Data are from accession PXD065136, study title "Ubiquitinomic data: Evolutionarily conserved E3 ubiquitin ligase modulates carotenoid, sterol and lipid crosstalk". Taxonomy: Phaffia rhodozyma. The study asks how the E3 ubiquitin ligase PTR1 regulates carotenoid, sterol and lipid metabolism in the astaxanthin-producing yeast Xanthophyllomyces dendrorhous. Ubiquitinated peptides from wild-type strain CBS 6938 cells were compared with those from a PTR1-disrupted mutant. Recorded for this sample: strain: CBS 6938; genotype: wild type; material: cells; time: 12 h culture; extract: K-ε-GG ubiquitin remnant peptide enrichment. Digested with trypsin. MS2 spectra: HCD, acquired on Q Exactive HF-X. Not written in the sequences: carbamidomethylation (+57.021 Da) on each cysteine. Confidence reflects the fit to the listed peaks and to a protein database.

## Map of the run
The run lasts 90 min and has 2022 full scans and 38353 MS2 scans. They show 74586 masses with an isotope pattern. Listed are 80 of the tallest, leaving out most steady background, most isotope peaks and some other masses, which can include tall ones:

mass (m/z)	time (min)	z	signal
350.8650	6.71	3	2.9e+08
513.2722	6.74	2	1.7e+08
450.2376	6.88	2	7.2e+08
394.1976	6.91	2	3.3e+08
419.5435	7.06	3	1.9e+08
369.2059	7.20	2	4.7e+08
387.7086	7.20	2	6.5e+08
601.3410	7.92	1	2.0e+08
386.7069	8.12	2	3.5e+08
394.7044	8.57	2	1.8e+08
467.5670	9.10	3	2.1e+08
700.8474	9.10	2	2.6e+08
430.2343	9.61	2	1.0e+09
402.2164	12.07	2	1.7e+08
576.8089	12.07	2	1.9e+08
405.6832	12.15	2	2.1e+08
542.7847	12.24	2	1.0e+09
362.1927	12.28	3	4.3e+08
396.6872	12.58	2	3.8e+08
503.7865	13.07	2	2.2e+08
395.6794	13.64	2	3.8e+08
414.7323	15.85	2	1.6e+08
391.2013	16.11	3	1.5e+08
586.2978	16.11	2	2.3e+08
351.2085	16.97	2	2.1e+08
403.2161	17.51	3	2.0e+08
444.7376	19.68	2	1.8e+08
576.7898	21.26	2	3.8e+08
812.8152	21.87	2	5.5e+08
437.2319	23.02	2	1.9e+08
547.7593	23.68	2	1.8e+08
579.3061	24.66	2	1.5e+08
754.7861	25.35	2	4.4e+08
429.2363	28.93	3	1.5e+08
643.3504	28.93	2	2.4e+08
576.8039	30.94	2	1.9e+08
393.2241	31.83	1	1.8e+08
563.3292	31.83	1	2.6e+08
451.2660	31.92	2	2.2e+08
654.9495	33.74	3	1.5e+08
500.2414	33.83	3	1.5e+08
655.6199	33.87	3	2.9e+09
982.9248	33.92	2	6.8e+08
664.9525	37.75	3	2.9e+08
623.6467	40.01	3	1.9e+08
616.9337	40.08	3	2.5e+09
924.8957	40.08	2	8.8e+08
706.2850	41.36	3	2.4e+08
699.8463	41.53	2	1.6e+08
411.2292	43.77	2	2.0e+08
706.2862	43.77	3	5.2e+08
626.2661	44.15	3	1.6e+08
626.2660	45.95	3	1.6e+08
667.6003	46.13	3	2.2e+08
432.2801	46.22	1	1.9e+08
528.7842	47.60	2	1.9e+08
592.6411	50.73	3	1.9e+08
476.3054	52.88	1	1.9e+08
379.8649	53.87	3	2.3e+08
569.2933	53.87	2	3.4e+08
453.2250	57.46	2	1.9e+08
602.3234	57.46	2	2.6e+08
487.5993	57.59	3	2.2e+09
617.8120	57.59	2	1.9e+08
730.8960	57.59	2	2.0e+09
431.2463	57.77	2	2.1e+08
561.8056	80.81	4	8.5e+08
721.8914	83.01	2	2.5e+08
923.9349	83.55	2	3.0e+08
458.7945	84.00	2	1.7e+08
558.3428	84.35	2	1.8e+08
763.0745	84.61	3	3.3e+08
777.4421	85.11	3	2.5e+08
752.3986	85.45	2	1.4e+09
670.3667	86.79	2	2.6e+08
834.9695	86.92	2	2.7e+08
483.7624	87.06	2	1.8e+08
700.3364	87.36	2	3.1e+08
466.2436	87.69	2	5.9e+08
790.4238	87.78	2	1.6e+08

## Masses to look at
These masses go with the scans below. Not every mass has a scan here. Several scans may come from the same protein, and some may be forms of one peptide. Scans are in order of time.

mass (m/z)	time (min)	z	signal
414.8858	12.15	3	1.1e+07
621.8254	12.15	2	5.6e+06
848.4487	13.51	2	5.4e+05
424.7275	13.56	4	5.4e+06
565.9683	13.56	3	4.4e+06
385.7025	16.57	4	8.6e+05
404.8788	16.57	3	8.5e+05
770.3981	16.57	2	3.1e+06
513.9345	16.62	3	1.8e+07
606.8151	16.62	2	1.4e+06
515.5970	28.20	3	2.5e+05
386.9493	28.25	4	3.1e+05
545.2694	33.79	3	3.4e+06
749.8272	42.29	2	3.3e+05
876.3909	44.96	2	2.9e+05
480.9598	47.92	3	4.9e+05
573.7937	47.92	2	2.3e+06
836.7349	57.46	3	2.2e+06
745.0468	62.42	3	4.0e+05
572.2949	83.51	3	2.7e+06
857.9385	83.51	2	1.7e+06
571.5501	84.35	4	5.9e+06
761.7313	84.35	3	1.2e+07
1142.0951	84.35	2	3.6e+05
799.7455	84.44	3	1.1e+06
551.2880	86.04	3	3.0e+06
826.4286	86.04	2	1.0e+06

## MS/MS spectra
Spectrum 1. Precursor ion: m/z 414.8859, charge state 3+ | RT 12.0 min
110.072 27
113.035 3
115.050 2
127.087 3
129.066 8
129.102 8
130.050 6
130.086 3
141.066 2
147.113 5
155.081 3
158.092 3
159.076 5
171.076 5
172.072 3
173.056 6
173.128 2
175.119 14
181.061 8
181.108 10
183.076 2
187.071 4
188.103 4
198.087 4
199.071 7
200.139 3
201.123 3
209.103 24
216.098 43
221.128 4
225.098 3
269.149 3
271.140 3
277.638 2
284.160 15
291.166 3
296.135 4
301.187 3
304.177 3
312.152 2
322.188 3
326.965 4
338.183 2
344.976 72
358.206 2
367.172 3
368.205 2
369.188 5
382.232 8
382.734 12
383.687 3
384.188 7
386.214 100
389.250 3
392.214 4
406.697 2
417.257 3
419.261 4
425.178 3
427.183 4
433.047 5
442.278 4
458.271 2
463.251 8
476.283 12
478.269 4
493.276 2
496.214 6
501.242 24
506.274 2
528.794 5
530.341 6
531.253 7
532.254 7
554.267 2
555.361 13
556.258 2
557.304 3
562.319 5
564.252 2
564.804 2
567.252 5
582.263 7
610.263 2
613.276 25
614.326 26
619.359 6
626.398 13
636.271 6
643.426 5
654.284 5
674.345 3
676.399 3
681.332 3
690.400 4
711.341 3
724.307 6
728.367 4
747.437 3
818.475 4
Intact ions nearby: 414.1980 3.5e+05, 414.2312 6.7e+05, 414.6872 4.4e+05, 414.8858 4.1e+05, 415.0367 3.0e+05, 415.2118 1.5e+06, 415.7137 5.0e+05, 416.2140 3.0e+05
Peak assignments: y1 = 147.11; y2 = 389.25; y3 = 476.28; y5 = 676.40; y6 = 747.44; y7 = 818.48; y8²⁺ = 478.27; y10²⁺ = 557.30; b1 = 130.05; b4 = 425.18; b5 = 496.21; b6 = 567.25; b7 = 654.28; b8²⁺ = 384.19; y1-H2O = 129.10; y1-NH3 = 130.09; y3-H2O = 458.27; b2-H2O = 183.08; b7-H2O = 636.27; H immonium = 110.07
Sequences that fit:
1. [+42.0106]-SASHAASISK[+114.0429]K 90%
Protein: 40S ribosomal protein S3 (A0A0F7SFI7, Phaffia rhodozyma)
Probable second peptide in the scan: TNIDPNR, charge 2, m/z 415.21; its peaks: y1 = 175.12; b2 = 216.10; y3 = 386.21; y4 = 501.24; y5 = 614.33; y6 = 728.37

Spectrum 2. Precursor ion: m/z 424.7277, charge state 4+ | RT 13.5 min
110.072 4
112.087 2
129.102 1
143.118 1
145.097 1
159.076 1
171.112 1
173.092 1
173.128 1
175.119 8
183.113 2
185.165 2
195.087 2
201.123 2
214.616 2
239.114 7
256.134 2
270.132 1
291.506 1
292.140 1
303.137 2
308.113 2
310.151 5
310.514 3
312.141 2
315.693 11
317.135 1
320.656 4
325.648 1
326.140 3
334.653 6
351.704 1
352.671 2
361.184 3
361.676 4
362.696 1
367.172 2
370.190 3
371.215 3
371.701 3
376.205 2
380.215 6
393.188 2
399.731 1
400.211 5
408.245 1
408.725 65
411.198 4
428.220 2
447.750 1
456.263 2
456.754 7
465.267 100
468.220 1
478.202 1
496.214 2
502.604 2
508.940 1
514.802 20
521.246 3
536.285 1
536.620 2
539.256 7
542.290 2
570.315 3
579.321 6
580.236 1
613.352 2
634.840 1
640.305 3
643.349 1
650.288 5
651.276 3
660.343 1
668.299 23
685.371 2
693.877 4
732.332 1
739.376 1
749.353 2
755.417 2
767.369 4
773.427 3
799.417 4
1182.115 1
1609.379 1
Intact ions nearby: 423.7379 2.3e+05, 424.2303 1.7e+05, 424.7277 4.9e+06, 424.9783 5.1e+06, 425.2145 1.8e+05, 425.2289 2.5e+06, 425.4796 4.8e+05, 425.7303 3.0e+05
Peak assignments: y1 = 175.12; y4²⁺ = 315.69; y5²⁺ = 380.22; y6²⁺ = 408.73; y7²⁺ = 465.27; y7³⁺ = 310.51; y8²⁺ = 514.80; y9²⁺ = 579.32; y10²⁺ = 643.35; y11²⁺ = 693.88; y13³⁺ = 542.29; b2 = 173.09; b3 = 310.15; b4 = 411.20; b5 = 539.26; b5²⁺ = 270.13; b6 = 668.30; b6²⁺ = 334.65; b7 = 767.37; y3-NH3 = 371.22; y4-NH3 = 613.35; y5-NH3²⁺ = 371.70; y6-NH3 = 799.42; y6-NH3²⁺ = 400.21; y7-H2O²⁺ = 456.26; y7-NH3²⁺ = 456.75; y9-H2O²⁺ = 570.32; y10-NH3²⁺ = 634.84; b3-H2O = 292.14; b4-H2O = 393.19; b5-H2O = 521.25; b6-H2O = 650.29; b6-NH3 = 651.28; b6-H2O²⁺ = 325.65; b6-NH3²⁺ = 326.14; b7-H2O = 749.35; a2 = 145.10; a6 = 640.31; a7 = 739.38; int LG-CO = 143.12; int LG = 171.11; int TH = 239.11; int HTQ = 367.17; int THTQ = 468.22; int HTQE = 496.21; H immonium = 110.07; R-NH3 immonium = 112.09
Sequences that fit:
1. ATHTQEVLGEK[+114.0429]GRR 99%
Protein: 40S ribosomal protein S3 (A0A0F7SFI7, Phaffia rhodozyma)

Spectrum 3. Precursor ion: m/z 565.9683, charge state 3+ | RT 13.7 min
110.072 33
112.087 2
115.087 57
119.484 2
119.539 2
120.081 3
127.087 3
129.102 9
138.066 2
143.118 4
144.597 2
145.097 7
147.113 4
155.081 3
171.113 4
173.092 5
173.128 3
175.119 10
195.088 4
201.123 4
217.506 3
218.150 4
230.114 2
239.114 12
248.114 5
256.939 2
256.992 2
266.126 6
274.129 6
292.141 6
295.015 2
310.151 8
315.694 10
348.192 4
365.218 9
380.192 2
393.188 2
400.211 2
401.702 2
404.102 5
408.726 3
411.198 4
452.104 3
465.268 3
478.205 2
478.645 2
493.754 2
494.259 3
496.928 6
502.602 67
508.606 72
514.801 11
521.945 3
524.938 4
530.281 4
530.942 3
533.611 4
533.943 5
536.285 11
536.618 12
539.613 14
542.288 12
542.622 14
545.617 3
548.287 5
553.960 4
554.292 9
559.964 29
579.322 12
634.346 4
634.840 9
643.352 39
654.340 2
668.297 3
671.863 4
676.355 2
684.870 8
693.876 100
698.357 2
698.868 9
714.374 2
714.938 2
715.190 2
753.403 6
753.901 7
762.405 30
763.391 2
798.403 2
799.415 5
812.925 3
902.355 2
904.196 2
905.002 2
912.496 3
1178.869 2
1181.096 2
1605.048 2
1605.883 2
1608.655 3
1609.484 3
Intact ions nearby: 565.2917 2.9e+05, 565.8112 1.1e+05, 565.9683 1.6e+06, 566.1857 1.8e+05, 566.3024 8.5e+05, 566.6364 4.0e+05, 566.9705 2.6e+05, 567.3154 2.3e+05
The same neutral mass as scan 2, in a different charge state and at about the same time. Recurring here: scan 2's y4²⁺, y6²⁺, y7²⁺, y8²⁺, y9²⁺, y10²⁺, y11²⁺ and y13³⁺.
Peak assignments: y1 = 175.12; y4²⁺ = 315.69; y6²⁺ = 408.73; y7²⁺ = 465.27; y8²⁺ = 514.80; y9²⁺ = 579.32; y10²⁺ = 643.35; y11²⁺ = 693.88; y12²⁺ = 762.41; y12³⁺ = 508.61; y13²⁺ = 812.93; y13³⁺ = 542.29; b2 = 173.09; b3 = 310.15; b4 = 411.20; b6 = 668.30; y6-NH3 = 799.42; y6-NH3²⁺ = 400.21; y7-NH3 = 912.50; y10-H2O²⁺ = 634.35; y10-NH3²⁺ = 634.84; y11-H2O²⁺ = 684.87; y12-H2O²⁺ = 753.40; b2-H2O = 155.08; b3-H2O = 292.14; b4-H2O = 393.19; a2 = 145.10; precursor-H2O³⁺ = 559.96; int LG-CO = 143.12; int LG = 171.11; int TQ = 230.11; int TH = 239.11; H immonium = 110.07; R-NH3 immonium = 112.09; y13³⁺ isotope = 542.62; y12-H2O²⁺ isotope = 753.90
Sequences that fit:
1. ATHTQEVLGEK[+114.0429]GRR 99%
Protein: 40S ribosomal protein S3 (A0A0F7SFI7, Phaffia rhodozyma)

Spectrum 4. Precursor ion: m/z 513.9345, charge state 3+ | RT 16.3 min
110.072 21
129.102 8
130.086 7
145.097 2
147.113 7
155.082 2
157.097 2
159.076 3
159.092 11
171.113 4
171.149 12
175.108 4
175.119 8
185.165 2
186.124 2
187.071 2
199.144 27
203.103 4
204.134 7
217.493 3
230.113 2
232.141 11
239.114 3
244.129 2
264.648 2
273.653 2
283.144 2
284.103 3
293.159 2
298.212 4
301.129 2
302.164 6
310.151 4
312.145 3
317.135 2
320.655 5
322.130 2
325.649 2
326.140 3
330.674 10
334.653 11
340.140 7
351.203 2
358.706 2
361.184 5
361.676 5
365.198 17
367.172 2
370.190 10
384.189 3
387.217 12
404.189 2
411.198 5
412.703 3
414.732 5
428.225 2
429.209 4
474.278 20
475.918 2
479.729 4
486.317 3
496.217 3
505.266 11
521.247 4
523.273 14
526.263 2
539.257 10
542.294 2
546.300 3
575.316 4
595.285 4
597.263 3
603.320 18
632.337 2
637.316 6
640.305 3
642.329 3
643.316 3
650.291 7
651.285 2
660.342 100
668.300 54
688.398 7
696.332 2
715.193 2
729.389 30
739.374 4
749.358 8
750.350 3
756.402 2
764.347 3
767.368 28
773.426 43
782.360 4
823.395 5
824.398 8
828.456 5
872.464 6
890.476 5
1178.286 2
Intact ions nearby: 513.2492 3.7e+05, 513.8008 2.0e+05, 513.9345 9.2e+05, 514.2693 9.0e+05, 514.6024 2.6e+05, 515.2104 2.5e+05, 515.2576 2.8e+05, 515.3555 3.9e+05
Compared with scan 2, this peptide measures about 156.10 Da lighter. The peaks in common include that scan's b3, b4, b5, b6, b6²⁺, b7 and y1. Shifted by that mass, divided by the ion's charge: scan 2's y5²⁺ to 302.16 (y4²⁺ here), y6²⁺ to 330.67 (y5²⁺ here), y7²⁺ to 387.22 (y6²⁺ here).
Peak assignments: y1 = 175.12; y2 = 232.14; y3 = 474.28; y4 = 603.32; y4²⁺ = 302.16; y5 = 660.34; y5²⁺ = 330.67; y6 = 773.43; y6²⁺ = 387.22; b3 = 310.15; b4 = 411.20; b5 = 539.26; b6 = 668.30; b6²⁺ = 334.65; b7 = 767.37; b7²⁺ = 384.19; y4-H2O²⁺ = 293.16; y5-H2O = 642.33; y5-NH3 = 643.32; y6-NH3 = 756.40; b2-H2O = 155.08; b5-H2O = 521.25; b6-H2O = 650.29; b6-H2O²⁺ = 325.65; b6-NH3²⁺ = 326.14; b7-H2O = 749.36; a2 = 145.10; a6 = 640.31; a7 = 739.37; int GE-CO = 159.08; int LG = 171.11; int GE = 187.07; int TQ = 230.11; int TH = 239.11; int HTQ = 367.17; int GEK[+114.0429] = 429.21; int HTQE = 496.22; int LGEK[+114.0429] = 542.29; H immonium = 110.07
Sequences that fit:
1. ATHTQEVLGEK[+114.0429]GR 99%
Protein: 40S ribosomal protein S3 (A0A0F7SFI7, Phaffia rhodozyma)

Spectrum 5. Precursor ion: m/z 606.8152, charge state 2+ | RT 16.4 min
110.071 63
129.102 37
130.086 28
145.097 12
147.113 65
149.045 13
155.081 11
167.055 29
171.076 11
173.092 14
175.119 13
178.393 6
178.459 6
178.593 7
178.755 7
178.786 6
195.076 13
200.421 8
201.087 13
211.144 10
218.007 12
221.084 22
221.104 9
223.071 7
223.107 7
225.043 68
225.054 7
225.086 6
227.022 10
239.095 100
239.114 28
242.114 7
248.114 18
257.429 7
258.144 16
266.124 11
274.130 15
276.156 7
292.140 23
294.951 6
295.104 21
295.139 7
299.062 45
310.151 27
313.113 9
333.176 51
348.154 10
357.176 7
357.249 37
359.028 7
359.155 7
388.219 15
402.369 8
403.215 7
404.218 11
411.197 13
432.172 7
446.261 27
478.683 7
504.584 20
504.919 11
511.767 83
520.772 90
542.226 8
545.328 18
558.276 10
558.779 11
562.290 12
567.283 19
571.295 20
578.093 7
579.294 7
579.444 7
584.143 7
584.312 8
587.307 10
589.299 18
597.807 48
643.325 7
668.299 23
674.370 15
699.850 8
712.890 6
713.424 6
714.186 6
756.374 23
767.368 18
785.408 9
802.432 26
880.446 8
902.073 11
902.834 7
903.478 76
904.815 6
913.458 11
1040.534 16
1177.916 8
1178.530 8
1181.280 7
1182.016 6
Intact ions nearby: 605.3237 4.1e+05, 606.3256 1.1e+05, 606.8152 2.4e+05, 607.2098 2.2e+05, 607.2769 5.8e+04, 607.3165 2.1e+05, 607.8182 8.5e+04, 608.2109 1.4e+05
Against scan 4, this peptide measures about 327.17 Da lighter. Shared peaks include that scan's b3, b4, b6 and b7. Moved by the same mass: scan 4's y3 to 147.11 (y1 here), y4 to 276.16 (y2 here), y5 to 333.18 (y3 here), y6 to 446.26 (y4 here).
Peak assignments: y1 = 147.11; y2 = 276.16; y3 = 333.18; y4 = 446.26; y5 = 545.33; y6 = 674.37; y7 = 802.43; y8 = 903.48; y9 = 1040.53; y9²⁺ = 520.77; y10²⁺ = 571.30; b2 = 173.09; b3 = 310.15; b4 = 411.20; b6 = 668.30; b7 = 767.37; b8 = 880.45; y1-H2O = 129.10; y1-NH3 = 130.09; y2-H2O = 258.14; y7-NH3 = 785.41; y9-H2O²⁺ = 511.77; y10-H2O²⁺ = 562.29; b2-H2O = 155.08; b3-H2O = 292.14; a2 = 145.10; precursor-H2O²⁺ = 597.81; int TH-H2O = 221.10; int TH = 239.11; int QEV = 357.18; int TQE = 359.16; H immonium = 110.07
Sequences that fit:
1. ATHTQEVLGEK 99%
Protein: 40S ribosomal protein S3 (A0A0F7SFI7, Phaffia rhodozyma)

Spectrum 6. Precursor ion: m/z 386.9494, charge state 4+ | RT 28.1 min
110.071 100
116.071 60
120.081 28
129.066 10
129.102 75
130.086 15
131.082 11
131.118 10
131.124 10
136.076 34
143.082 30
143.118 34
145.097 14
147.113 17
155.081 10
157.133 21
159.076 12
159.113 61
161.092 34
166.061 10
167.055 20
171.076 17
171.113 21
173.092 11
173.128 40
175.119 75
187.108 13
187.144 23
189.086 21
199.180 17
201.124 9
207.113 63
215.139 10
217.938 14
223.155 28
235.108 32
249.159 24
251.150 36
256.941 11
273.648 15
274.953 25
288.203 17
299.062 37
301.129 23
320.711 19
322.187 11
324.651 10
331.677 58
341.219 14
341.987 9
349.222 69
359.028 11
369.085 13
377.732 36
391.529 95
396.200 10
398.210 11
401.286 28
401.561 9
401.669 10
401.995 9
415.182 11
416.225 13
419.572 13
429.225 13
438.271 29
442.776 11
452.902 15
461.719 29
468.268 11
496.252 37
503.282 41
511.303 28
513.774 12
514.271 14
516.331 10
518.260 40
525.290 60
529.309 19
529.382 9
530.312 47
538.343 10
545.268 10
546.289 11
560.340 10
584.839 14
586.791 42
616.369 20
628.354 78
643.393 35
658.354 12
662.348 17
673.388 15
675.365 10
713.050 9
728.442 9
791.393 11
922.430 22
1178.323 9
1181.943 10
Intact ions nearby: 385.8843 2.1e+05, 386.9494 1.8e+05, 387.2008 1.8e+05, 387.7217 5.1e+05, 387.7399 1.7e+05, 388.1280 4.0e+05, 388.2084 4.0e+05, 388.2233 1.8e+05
Peak assignments: y1 = 175.12; y4 = 468.27; y5 = 525.29; y6 = 662.35; y6²⁺ = 331.68; y7 = 791.39; y7²⁺ = 396.20; y8 = 922.43; y8²⁺ = 461.72; y9²⁺ = 518.26; y10²⁺ = 586.79; y10³⁺ = 391.53; y11³⁺ = 429.23; y12³⁺ = 452.90; b2 = 189.09; b2-H2O = 171.08; a2 = 161.09; int ALH = 322.19; H immonium = 110.07
Sequences that fit:
1. STALHIMEHGGHVR 99%
Protein: Mitochondrial ribosomal protein MRP17 (A0A0F7SJV9, Phaffia rhodozyma)

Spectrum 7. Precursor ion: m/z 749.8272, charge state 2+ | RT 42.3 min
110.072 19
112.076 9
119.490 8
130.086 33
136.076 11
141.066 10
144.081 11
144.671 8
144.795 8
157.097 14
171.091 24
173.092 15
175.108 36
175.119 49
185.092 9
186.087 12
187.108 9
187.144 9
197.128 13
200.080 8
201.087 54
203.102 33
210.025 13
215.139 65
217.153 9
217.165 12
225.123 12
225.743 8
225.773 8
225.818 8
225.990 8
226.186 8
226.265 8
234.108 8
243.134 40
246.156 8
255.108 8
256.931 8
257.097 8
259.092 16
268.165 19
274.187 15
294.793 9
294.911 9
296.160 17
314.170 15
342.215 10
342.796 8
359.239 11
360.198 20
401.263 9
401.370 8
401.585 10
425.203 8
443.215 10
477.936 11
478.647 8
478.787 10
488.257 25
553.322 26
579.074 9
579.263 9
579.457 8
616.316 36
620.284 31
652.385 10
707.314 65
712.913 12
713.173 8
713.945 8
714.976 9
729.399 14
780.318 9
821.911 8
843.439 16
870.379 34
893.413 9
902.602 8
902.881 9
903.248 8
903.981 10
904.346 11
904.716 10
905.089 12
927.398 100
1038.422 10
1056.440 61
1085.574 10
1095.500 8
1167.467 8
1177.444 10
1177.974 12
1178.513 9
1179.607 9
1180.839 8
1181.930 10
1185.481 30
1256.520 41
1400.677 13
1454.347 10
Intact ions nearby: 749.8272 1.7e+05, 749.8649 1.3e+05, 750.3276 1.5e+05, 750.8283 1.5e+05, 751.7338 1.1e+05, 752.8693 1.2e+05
Peak assignments: y1 = 175.12; y2 = 274.19; y5 = 620.28; y6 = 707.31; y7 = 870.38; y8 = 927.40; y9 = 1056.44; y10 = 1185.48; y11 = 1256.52; b2 = 243.13; b3 = 314.17; b4 = 443.22; y9-H2O = 1038.42; y10-H2O = 1167.47; b2-H2O = 225.12; b3-H2O = 296.16; b4-H2O = 425.20; a2 = 215.14; Y immonium = 136.08
Sequences that fit:
1. ELAEEGYSGCEVR 99%
Protein: 40S ribosomal protein S3 (A0A0F7SFI7, Phaffia rhodozyma)

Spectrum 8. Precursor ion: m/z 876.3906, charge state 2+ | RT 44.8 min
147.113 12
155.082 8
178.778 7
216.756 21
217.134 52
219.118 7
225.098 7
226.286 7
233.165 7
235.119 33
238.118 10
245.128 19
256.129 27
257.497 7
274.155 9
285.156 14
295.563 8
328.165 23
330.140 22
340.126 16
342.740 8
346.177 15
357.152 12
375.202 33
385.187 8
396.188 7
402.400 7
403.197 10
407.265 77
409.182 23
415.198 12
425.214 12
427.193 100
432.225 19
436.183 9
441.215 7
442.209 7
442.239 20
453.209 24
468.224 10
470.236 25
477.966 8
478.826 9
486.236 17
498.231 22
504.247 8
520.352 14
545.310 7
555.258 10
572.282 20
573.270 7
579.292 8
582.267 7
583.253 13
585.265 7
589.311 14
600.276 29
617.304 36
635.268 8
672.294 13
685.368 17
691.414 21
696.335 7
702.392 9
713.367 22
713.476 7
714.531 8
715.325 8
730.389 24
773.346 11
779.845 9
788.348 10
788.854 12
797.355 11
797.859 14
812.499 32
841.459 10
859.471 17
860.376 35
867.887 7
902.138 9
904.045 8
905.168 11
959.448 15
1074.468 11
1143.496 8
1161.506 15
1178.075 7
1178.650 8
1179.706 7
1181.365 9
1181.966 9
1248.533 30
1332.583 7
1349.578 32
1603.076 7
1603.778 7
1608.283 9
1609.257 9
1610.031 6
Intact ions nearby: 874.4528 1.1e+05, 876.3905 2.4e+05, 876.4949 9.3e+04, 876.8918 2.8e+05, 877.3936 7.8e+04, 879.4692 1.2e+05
Peak assignments: y3 = 330.14; y4 = 427.19; y5 = 498.23; y6 = 585.27; y7 = 672.29; y8 = 773.35; y9 = 860.38; y10 = 959.45; y11 = 1074.47; y12 = 1161.51; y13 = 1248.53; y14 = 1349.58; y16²⁺ = 797.36; b3 = 256.13; b4 = 403.20; b5 = 504.25; y4-H2O = 409.18; y12-H2O = 1143.50; y16-H2O²⁺ = 788.35; b3-H2O = 238.12; b4-H2O = 385.19; b5-H2O = 486.24; b6-H2O = 573.27; a4 = 375.20; precursor-NH3²⁺ = 867.89; int PFT-H2O = 328.17; int PFT = 346.18; int PFTSSD = 635.27; y16-H2O²⁺ isotope = 788.85; y16²⁺ isotope = 797.86
Sequences that fit:
1. TGPFTSSDVSTSSAPHSS 99%
Protein: Mitochondrial ribosomal protein MRP17 (A0A0F7SJV9, Phaffia rhodozyma)

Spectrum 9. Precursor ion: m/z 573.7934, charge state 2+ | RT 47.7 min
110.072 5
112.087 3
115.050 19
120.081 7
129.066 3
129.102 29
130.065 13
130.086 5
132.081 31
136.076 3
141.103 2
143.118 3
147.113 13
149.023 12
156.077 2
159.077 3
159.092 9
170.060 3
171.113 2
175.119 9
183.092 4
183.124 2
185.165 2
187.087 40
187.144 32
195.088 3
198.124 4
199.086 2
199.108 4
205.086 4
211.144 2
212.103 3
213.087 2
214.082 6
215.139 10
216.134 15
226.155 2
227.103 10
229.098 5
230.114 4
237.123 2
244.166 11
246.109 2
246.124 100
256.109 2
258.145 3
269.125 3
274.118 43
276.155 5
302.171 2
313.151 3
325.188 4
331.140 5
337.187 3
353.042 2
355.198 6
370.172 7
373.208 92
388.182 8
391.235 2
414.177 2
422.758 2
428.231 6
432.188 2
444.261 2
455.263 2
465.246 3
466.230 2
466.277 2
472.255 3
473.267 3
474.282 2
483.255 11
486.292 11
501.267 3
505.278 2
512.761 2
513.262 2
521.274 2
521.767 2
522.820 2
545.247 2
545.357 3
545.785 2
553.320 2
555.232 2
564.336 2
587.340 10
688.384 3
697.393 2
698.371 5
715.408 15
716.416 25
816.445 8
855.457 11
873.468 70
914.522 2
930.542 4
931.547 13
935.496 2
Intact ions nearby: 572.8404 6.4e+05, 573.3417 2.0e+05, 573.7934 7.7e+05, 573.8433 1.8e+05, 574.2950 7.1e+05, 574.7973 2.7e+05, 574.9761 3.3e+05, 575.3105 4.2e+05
Peak assignments: y1 = 147.11; y2 = 276.16; y3 = 373.21; y4 = 486.29; y5 = 587.34; y7 = 816.45; y8 = 873.47; b2 = 274.12; b3 = 331.14; b4 = 432.19; y1-H2O = 129.10; y1-NH3 = 130.09; y2-H2O = 258.15; y3-H2O = 355.20; y6-H2O = 697.39; y6-NH3 = 698.37; y8-H2O = 855.46; y8-H2O²⁺ = 428.23; y9-H2O²⁺ = 521.27; y9-NH3²⁺ = 521.77; b2-H2O = 256.11; b4-H2O = 414.18; a2 = 246.12; int GT = 159.08; int TL-CO = 187.14; int PE-CO = 199.11; int LP = 211.14; int TQ-H2O = 212.10; int TL = 215.14; int PE = 227.10; int TQ = 230.11; int GTQT = 388.18; W immonium = 159.09
Sequences that fit:
1. SWGTQTLPEK 99%
Protein: Mitochondrial ribosomal protein MRP17 (A0A0F7SJV9, Phaffia rhodozyma)

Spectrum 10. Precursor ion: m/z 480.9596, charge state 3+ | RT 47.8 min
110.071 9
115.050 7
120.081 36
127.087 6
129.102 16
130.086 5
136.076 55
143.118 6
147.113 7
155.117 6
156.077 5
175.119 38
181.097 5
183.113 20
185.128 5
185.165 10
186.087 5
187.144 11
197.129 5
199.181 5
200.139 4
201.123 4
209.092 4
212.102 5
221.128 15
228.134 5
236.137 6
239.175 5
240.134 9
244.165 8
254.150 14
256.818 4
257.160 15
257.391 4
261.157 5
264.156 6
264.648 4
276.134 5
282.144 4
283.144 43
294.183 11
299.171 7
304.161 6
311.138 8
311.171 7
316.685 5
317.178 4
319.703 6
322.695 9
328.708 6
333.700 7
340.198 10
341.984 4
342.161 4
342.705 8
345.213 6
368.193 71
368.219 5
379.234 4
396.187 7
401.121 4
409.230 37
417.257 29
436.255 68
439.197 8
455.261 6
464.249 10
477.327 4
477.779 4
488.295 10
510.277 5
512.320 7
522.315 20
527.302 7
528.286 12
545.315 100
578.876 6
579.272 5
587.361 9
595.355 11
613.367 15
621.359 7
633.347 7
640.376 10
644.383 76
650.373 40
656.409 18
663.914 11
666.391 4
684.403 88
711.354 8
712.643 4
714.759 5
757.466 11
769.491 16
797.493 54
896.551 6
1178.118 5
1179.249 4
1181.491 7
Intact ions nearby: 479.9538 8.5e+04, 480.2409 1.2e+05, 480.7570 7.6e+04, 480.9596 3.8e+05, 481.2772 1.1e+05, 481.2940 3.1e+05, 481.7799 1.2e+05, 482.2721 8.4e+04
Peak assignments: y1 = 175.12; y2 = 417.26; y3 = 545.32; y4 = 644.38; y4²⁺ = 322.70; y5 = 757.47; y5²⁺ = 379.23; b4 = 512.32; b5 = 613.37; b6 = 684.40; b6²⁺ = 342.71; b7 = 797.49; b8 = 896.55; y3-H2O = 527.30; y3-NH3 = 528.29; y3-NH3²⁺ = 264.65; b2-NH3²⁺ = 127.09; b5-H2O = 595.36; b6-H2O = 666.39; b6-H2O²⁺ = 333.70; a6 = 656.41; a7 = 769.49
Sequences that fit:
1. IRELTALVQK[+114.0429]R 99%
Protein: 40S ribosomal protein S3 (A0A0F7SFI7, Phaffia rhodozyma)
Probable second peptide in the scan: YFQLPHR, charge 2, m/z 480.76; its peaks: b2 = 311.14; y3 = 409.23; b3 = 439.20; y4 = 522.32; y5 = 650.37

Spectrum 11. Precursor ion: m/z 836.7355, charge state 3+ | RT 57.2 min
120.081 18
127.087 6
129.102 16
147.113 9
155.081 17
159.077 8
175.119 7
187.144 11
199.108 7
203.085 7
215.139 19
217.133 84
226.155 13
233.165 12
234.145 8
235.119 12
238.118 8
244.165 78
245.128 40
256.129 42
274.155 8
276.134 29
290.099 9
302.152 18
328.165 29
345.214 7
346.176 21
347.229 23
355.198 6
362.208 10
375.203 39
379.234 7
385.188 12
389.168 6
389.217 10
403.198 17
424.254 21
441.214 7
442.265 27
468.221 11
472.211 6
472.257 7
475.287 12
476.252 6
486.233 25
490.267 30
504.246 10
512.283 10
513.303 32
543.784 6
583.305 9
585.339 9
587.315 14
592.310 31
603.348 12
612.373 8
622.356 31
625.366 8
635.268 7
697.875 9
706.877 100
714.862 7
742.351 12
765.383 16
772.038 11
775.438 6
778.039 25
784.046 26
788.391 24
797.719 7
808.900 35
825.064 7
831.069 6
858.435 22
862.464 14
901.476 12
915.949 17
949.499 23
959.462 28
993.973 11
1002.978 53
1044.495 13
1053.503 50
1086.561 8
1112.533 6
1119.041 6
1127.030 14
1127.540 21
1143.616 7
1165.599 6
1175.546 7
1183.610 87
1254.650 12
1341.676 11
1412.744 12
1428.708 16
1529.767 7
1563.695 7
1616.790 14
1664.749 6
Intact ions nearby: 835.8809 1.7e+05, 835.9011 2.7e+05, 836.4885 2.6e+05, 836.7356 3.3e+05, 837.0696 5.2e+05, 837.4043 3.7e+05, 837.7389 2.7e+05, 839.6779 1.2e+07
Compared with scan 8, this peptide measures about 756.42 Da heavier. Shared peaks include scan 8's b3, b4 and b5. Shifted by that mass: scan 8's y3 to 1086.56 (y10 here), y4 to 1183.61 (y11 here), y5 to 1254.65 (y12 here), y6 to 1341.68 (y13 here), y7 to 1428.71 (y14 here).
Peak assignments: y1 = 147.11; y2 = 244.17; y3 = 345.21; y4 = 442.27; y5 = 513.30; y6 = 612.37; y7 = 775.44; y8 = 862.46; y9 = 949.50; y10 = 1086.56; y10²⁺ = 543.78; y11 = 1183.61; y11²⁺ = 592.31; y12 = 1254.65; y13 = 1341.68; y14 = 1428.71; y14²⁺ = 714.86; y15 = 1529.77; y15²⁺ = 765.38; y16 = 1616.79; y16²⁺ = 808.90; y17²⁺ = 858.44; y18²⁺ = 915.95; y19²⁺ = 959.46; y20²⁺ = 1002.98; y21²⁺ = 1053.50; y22²⁺ = 1127.03; y23³⁺ = 784.05; b2 = 159.08; b3 = 256.13; b4 = 403.20; b5 = 504.25; y1-H2O = 129.10; y2-H2O = 226.16; y4-H2O = 424.25; y11-H2O = 1165.60; y11-H2O²⁺ = 583.31; y20-H2O²⁺ = 993.97; y21-H2O²⁺ = 1044.50; b3-H2O = 238.12; b4-H2O = 385.19; b5-H2O = 486.23; a4 = 375.20; a5 = 476.25; int GP-CO = 127.09; int GP = 155.08; int PT = 199.11; int PF-CO = 217.13; int PH = 235.12; int PF = 245.13; int SSD = 290.10; int GPF = 302.15; int PFT-H2O = 328.17; int PFT = 346.18; int SSDV = 389.17; int PFTSSD = 635.27; F immonium = 120.08; y22²⁺ isotope = 1127.54
Sequences that fit:
1. TGPFTSSDVSTSSAPHSSYVAPTPK 99%
Protein: Mitochondrial ribosomal protein MRP17 (A0A0F7SJV9, Phaffia rhodozyma)

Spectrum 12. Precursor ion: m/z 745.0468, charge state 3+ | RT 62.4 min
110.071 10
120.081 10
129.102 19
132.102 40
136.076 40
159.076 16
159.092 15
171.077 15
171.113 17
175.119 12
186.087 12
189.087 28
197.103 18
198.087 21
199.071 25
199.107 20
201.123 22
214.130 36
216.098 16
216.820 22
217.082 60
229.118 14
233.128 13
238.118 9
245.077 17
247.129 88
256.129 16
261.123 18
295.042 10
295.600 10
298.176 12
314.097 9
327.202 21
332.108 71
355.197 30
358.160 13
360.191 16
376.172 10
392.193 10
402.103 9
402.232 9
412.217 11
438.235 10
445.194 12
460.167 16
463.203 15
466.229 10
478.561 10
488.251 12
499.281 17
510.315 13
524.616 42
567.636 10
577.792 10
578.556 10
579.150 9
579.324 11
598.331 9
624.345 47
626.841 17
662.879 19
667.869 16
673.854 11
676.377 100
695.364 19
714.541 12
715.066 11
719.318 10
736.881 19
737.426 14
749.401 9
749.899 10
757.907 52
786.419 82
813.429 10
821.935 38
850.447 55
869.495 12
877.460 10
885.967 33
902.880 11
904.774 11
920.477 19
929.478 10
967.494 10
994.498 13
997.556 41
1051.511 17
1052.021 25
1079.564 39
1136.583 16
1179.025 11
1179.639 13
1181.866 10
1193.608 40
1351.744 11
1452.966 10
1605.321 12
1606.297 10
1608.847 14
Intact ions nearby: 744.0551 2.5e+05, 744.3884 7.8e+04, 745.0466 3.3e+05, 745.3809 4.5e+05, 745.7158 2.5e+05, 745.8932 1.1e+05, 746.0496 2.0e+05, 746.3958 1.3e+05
Peak assignments: y1 = 132.10; y2 = 247.13; y3 = 376.17; y4 = 463.20; y8 = 719.32; b2 = 214.13; b5 = 510.32; b8 = 869.50; b9 = 997.56; b9²⁺ = 499.28; b11²⁺ = 598.33; b12²⁺ = 626.84; b13 = 1351.74; b13²⁺ = 676.38; b14²⁺ = 757.91; b15²⁺ = 786.42; b16²⁺ = 821.94; b17²⁺ = 850.45; b18²⁺ = 885.97; b19²⁺ = 929.48; b21²⁺ = 1051.51; y2-H2O = 229.12; y3-H2O = 358.16; y4-H2O = 445.19; b2-NH3 = 197.10; b13-NH3²⁺ = 667.87; b14-NH3²⁺ = 749.40; b16-NH3²⁺ = 813.43; b18-NH3²⁺ = 877.46; b19-H2O²⁺ = 920.48; int TG = 159.08; int GAG = 186.09; int SE-CO = 189.09; int GAS-H2O = 198.09; int SE-H2O = 199.07; int GAS = 216.10; int SE = 217.08; int PY-CO = 233.13; int PTG-H2O = 238.12; int ED = 245.08; int PTG = 256.13; int PY = 261.12; int SED-H2O = 314.10; int SED = 332.11; int PYV = 360.19; int PYVQ = 488.25; Y immonium = 136.08; b14-NH3²⁺ isotope = 749.90; b21²⁺ isotope = 1052.02
Sequences that fit:
1. GRPAKPYVQPTGVYGAGASEDL 99%
Protein: Mitochondrial ribosomal protein MRP17 (A0A0F7SJV9, Phaffia rhodozyma)
Probable second peptide in the scan: TPVGGPGGMLPPTGPR, charge 2, m/z 745.89; its peaks: y1 = 175.12; b2 = 199.11; b3 = 298.18; b4 = 355.20; b5 = 412.22; y6 = 624.35; y7 = 737.43; y11 = 1079.56; y12 = 1136.58; y13 = 1193.61

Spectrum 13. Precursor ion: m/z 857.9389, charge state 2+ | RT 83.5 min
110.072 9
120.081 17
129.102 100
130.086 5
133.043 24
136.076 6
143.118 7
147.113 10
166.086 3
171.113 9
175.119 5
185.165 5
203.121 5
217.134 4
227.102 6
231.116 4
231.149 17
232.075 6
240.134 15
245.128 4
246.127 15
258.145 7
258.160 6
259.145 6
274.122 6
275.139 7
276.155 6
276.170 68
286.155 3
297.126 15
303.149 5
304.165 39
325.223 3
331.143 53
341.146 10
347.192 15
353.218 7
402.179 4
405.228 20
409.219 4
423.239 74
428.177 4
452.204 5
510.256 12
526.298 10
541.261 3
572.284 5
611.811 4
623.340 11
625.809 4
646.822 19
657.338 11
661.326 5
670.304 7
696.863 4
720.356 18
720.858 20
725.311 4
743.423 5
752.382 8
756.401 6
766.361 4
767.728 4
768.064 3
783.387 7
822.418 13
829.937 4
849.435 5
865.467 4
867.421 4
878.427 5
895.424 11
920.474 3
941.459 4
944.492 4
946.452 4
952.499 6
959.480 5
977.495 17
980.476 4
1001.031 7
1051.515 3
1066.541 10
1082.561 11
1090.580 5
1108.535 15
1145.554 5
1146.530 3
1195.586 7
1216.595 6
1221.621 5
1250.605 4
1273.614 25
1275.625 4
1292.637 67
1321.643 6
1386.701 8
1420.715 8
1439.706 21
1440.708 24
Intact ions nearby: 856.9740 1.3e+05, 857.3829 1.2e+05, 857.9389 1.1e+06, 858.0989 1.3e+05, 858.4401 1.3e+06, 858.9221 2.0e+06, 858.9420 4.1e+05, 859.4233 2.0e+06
Peak assignments: y1 = 147.11; y2 = 276.16; y3 = 347.19; y4 = 510.26; y5 = 623.34; y6 = 752.38; y7 = 865.47; y8 = 952.50; y9 = 1066.54; y10 = 1195.59; y11 = 1292.64; y11²⁺ = 646.82; b2 = 276.17; b3 = 423.24; y1-H2O = 129.10; y1-NH3 = 130.09; y2-H2O = 258.15; b2-H2O = 258.16; b2-NH3 = 259.15; b3-H2O = 405.23; int PEN = 341.15; int PENS = 428.18; int PENSL = 541.26; int PENSLE = 670.30; F immonium = 120.08; Y immonium = 136.08
Sequences that fit:
1. FKFPENSLELYAEK 99%
Protein: 40S ribosomal protein S3 (A0A0F7SFI7, Phaffia rhodozyma)

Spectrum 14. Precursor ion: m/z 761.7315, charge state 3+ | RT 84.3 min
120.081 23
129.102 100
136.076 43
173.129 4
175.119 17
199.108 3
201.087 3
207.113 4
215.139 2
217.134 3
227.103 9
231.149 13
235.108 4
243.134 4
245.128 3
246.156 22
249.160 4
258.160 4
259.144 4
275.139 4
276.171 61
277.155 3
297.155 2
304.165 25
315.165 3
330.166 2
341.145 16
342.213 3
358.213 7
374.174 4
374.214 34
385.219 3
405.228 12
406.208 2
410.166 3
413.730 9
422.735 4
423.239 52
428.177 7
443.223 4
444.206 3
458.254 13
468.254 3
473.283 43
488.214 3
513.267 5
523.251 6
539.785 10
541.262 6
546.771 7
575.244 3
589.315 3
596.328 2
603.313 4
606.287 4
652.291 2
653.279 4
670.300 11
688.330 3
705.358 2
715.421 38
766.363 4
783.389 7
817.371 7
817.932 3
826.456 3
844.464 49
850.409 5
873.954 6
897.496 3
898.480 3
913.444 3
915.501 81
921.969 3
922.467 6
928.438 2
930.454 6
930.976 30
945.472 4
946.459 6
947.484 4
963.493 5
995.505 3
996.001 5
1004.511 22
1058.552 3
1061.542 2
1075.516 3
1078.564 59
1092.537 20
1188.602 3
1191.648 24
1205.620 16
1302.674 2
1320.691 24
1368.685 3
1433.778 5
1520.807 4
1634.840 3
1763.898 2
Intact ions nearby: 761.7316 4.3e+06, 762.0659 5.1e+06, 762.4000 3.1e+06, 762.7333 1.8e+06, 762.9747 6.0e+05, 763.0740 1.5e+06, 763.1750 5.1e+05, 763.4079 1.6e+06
Against scan 13, the neutral mass is about 568.31 Da heavier. Recurring here: that scan's b2 and b3. Moved by the same mass: that scan's y1 to 715.42 (y5 here), y2 to 844.46 (y6 here), y3 to 915.50 (y7 here), y4 to 1078.56 (y8 here), y5 to 1191.65 (y9 here).
Peak assignments: y1 = 175.12; y2 = 246.16; y3 = 374.21; y4 = 473.28; y5 = 715.42; y5²⁺ = 358.21; y6 = 844.46; y6²⁺ = 422.74; y7 = 915.50; y7²⁺ = 458.25; y8 = 1078.56; y8²⁺ = 539.79; y9 = 1191.65; y9²⁺ = 596.33; y10 = 1320.69; y11 = 1433.78; y12 = 1520.81; y13 = 1634.84; y13²⁺ = 817.93; y14 = 1763.90; y15²⁺ = 930.98; y16²⁺ = 1004.51; b2 = 276.17; b3 = 423.24; b7 = 850.41; b8 = 963.49; b9 = 1092.54; b9²⁺ = 546.77; b10 = 1205.62; b10²⁺ = 603.31; b11 = 1368.69; y6-H2O = 826.46; y6-H2O²⁺ = 413.73; y7-H2O = 897.50; y7-NH3 = 898.48; y8-NH3 = 1061.54; y10-H2O = 1302.67; y15-H2O²⁺ = 921.97; y15-NH3²⁺ = 922.47; y16-H2O²⁺ = 995.51; y16-NH3²⁺ = 996.00; b2-H2O = 258.16; b2-NH3 = 259.14; b3-H2O = 405.23; b3-NH3 = 406.21; b8-NH3 = 946.46; b9-NH3 = 1075.52; b10-NH3 = 1188.60; int PE-CO = 199.11; int AE = 201.09; int YA-CO = 207.11; int LE-CO = 215.14; int FP-CO = 217.13; int PE = 227.10; int YA = 235.11; int LE = 243.13; int FP = 245.13; int LY-CO = 249.16; int LY = 277.16; int NSL-H2O = 297.16; int NSL = 315.17; int SLE = 330.17; int PEN = 341.15; int K[+114.0429]V = 342.21; int PENS = 428.18; int AEK[+114.0429] = 443.22; int ENSL = 444.21; int FPEN = 488.21; int PENSL = 541.26; int YAEK[+114.0429] = 606.29; int PENSLE = 670.30; F immonium = 120.08; Y immonium = 136.08
Sequences that fit:
1. FKFPENSLELYAEK[+114.0429]VQAR 98%
Protein: 40S ribosomal protein S3 (A0A0F7SFI7, Phaffia rhodozyma)

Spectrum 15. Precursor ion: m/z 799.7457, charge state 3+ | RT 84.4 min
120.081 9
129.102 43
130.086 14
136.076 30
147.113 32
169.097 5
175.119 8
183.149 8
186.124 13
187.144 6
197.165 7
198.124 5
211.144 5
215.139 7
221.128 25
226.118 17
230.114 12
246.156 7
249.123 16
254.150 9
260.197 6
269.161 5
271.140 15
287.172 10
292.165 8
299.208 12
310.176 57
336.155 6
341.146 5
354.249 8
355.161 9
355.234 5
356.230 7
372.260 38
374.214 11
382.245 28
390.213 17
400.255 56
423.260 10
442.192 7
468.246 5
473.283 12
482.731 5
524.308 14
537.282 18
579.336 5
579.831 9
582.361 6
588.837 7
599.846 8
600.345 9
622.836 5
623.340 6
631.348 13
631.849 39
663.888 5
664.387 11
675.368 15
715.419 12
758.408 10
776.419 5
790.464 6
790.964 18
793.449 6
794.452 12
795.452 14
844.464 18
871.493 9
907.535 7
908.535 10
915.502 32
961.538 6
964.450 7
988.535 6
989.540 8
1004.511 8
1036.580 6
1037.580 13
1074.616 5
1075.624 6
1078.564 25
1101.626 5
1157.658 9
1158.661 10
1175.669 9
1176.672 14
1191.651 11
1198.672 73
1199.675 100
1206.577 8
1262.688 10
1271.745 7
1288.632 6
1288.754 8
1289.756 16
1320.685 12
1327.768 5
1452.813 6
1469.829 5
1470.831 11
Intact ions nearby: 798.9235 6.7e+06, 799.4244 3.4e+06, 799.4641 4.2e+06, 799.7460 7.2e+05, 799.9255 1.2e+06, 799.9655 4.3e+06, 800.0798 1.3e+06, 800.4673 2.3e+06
Compared with scan 14, this peptide measures about 114.04 Da heavier. The peaks in common include that scan's y4, y5, y6, y7, y8, y9, y10 and y16²⁺. Moved by the same mass: that scan's b2 to 390.21, b3 to 537.28, b7 to 964.45, b9 to 1206.58.
Peak assignments: y1 = 175.12; y2 = 246.16; y3 = 374.21; y4 = 473.28; y5 = 715.42; y6 = 844.46; y7 = 915.50; y8 = 1078.56; y9 = 1191.65; y10 = 1320.69; y16²⁺ = 1004.51; b2 = 390.21; b3 = 537.28; b7 = 964.45; b7²⁺ = 482.73; b9 = 1206.58; F immonium = 120.08; Y immonium = 136.08
Sequences that fit:
1. FK[+114.0429]FPENSLELYAEK[+114.0429]VQAR 90%
Protein: 40S ribosomal protein S3 (A0A0F7SFI7, Phaffia rhodozyma)

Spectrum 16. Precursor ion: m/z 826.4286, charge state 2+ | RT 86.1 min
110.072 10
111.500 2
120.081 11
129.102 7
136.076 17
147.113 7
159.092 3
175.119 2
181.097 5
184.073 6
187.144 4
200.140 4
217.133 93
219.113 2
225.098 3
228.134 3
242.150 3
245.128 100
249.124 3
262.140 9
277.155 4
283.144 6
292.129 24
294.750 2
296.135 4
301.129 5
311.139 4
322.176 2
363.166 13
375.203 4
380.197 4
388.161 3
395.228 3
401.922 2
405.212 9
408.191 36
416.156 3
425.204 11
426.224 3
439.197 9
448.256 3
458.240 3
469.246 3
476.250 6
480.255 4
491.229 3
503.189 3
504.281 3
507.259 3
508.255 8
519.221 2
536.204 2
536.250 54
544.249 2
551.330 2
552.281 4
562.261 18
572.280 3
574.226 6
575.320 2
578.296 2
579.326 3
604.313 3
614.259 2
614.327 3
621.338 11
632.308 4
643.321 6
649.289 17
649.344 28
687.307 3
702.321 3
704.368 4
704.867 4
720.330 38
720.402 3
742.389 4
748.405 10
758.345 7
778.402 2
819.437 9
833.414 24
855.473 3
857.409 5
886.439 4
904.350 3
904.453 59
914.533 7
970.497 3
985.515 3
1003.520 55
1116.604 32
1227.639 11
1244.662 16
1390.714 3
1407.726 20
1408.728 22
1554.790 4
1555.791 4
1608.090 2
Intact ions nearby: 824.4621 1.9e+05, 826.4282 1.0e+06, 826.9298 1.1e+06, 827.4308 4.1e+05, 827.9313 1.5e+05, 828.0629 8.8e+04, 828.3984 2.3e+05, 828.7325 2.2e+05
Peak assignments: y1 = 147.11; y2 = 262.14; y3 = 425.20; y4 = 562.26; y5 = 649.29; y6 = 720.33; y7 = 833.41; y8 = 904.45; y9 = 1003.52; y10 = 1116.60; y11 = 1244.66; y12 = 1407.73; y12²⁺ = 704.37; y13 = 1554.79; b2 = 245.13; b3 = 408.19; b4 = 536.25; b6 = 748.41; b7 = 819.44; b11²⁺ = 614.33; b12 = 1390.71; y1-H2O = 129.10; y4-H2O = 544.25; y6-H2O = 702.32; y8-H2O = 886.44; y9-H2O = 985.52; b4-NH3 = 519.22; b5-NH3 = 632.31; a2 = 217.13; a3 = 380.20; a4 = 508.26; a6 = 720.40; int SH = 225.10; int QL = 242.15; int FY-CO = 283.14; int YQ = 292.13; int ASH = 296.14; int HY = 301.13; int FY = 311.14; int SHY = 388.16; int YQL = 405.21; int HYD = 416.16; int FYQ = 439.20; int SHYD = 503.19; int YQLV = 504.28; int FYQL = 552.28; H immonium = 110.07; F immonium = 120.08; Y immonium = 136.08; y12²⁺ isotope = 704.87; y12 isotope = 1408.73; y13 isotope = 1555.79
Sequences that fit:
1. PFYQLVAIASHYDK 99%
Protein: Mitochondrial ribosomal protein MRP17 (A0A0F7SJV9, Phaffia rhodozyma)

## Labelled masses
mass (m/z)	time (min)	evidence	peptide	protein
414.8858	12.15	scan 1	[+42.0106]-SASHAASISK[+114.0429]K	40S ribosomal protein S3 (A0A0F7SFI7)
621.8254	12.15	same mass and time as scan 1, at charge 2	[+42.0106]-SASHAASISK[+114.0429]K	40S ribosomal protein S3 (A0A0F7SFI7)
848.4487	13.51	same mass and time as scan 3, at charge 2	ATHTQEVLGEK[+114.0429]GRR	40S ribosomal protein S3 (A0A0F7SFI7)
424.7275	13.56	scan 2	ATHTQEVLGEK[+114.0429]GRR	40S ribosomal protein S3 (A0A0F7SFI7)
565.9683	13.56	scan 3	ATHTQEVLGEK[+114.0429]GRR	40S ribosomal protein S3 (A0A0F7SFI7)
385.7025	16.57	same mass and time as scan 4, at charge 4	ATHTQEVLGEK[+114.0429]GR	40S ribosomal protein S3 (A0A0F7SFI7)
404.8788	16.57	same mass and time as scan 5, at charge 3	ATHTQEVLGEK	40S ribosomal protein S3 (A0A0F7SFI7)
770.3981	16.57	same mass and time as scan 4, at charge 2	ATHTQEVLGEK[+114.0429]GR	40S ribosomal protein S3 (A0A0F7SFI7)
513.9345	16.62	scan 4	ATHTQEVLGEK[+114.0429]GR	40S ribosomal protein S3 (A0A0F7SFI7)
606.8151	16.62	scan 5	ATHTQEVLGEK	40S ribosomal protein S3 (A0A0F7SFI7)
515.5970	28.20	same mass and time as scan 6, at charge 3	STALHIMEHGGHVR	Mitochondrial ribosomal protein MRP17 (A0A0F7SJV9)
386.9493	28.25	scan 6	STALHIMEHGGHVR	Mitochondrial ribosomal protein MRP17 (A0A0F7SJV9)
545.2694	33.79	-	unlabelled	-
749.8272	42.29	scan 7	ELAEEGYSGCEVR	40S ribosomal protein S3 (A0A0F7SFI7)
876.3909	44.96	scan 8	TGPFTSSDVSTSSAPHSS	Mitochondrial ribosomal protein MRP17 (A0A0F7SJV9)
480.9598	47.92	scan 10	IRELTALVQK[+114.0429]R	40S ribosomal protein S3 (A0A0F7SFI7)
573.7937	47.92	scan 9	SWGTQTLPEK	Mitochondrial ribosomal protein MRP17 (A0A0F7SJV9)
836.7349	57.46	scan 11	TGPFTSSDVSTSSAPHSSYVAPTPK	Mitochondrial ribosomal protein MRP17 (A0A0F7SJV9)
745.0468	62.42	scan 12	GRPAKPYVQPTGVYGAGASEDL	Mitochondrial ribosomal protein MRP17 (A0A0F7SJV9)
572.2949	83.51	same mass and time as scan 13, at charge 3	FKFPENSLELYAEK	40S ribosomal protein S3 (A0A0F7SFI7)
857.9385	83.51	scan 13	FKFPENSLELYAEK	40S ribosomal protein S3 (A0A0F7SFI7)
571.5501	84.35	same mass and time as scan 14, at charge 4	FKFPENSLELYAEK[+114.0429]VQAR	40S ribosomal protein S3 (A0A0F7SFI7)
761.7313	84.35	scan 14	FKFPENSLELYAEK[+114.0429]VQAR	40S ribosomal protein S3 (A0A0F7SFI7)
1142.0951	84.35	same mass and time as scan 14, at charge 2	FKFPENSLELYAEK[+114.0429]VQAR	40S ribosomal protein S3 (A0A0F7SFI7)
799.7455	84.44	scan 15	FK[+114.0429]FPENSLELYAEK[+114.0429]VQAR	40S ribosomal protein S3 (A0A0F7SFI7)
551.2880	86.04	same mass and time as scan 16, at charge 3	PFYQLVAIASHYDK	Mitochondrial ribosomal protein MRP17 (A0A0F7SJV9)
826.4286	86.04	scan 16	PFYQLVAIASHYDK	Mitochondrial ribosomal protein MRP17 (A0A0F7SJV9)

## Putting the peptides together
- Scans 1, 2, 3, 4, 5, 7, 10, 13, 14 and 15: 8 peptides of 40S ribosomal protein S3 (A0A0F7SFI7, Phaffia rhodozyma). These scans cover residues 2-12, 32-44 and 56-98 of its 267 residues.
- Scans 6, 8, 9, 11, 12 and 16: 6 peptides of Mitochondrial ribosomal protein MRP17 (A0A0F7SJV9, Phaffia rhodozyma). These scans cover residues 2-15, 25-38, 42-51, 130-154 and 163-184 of its 184 residues.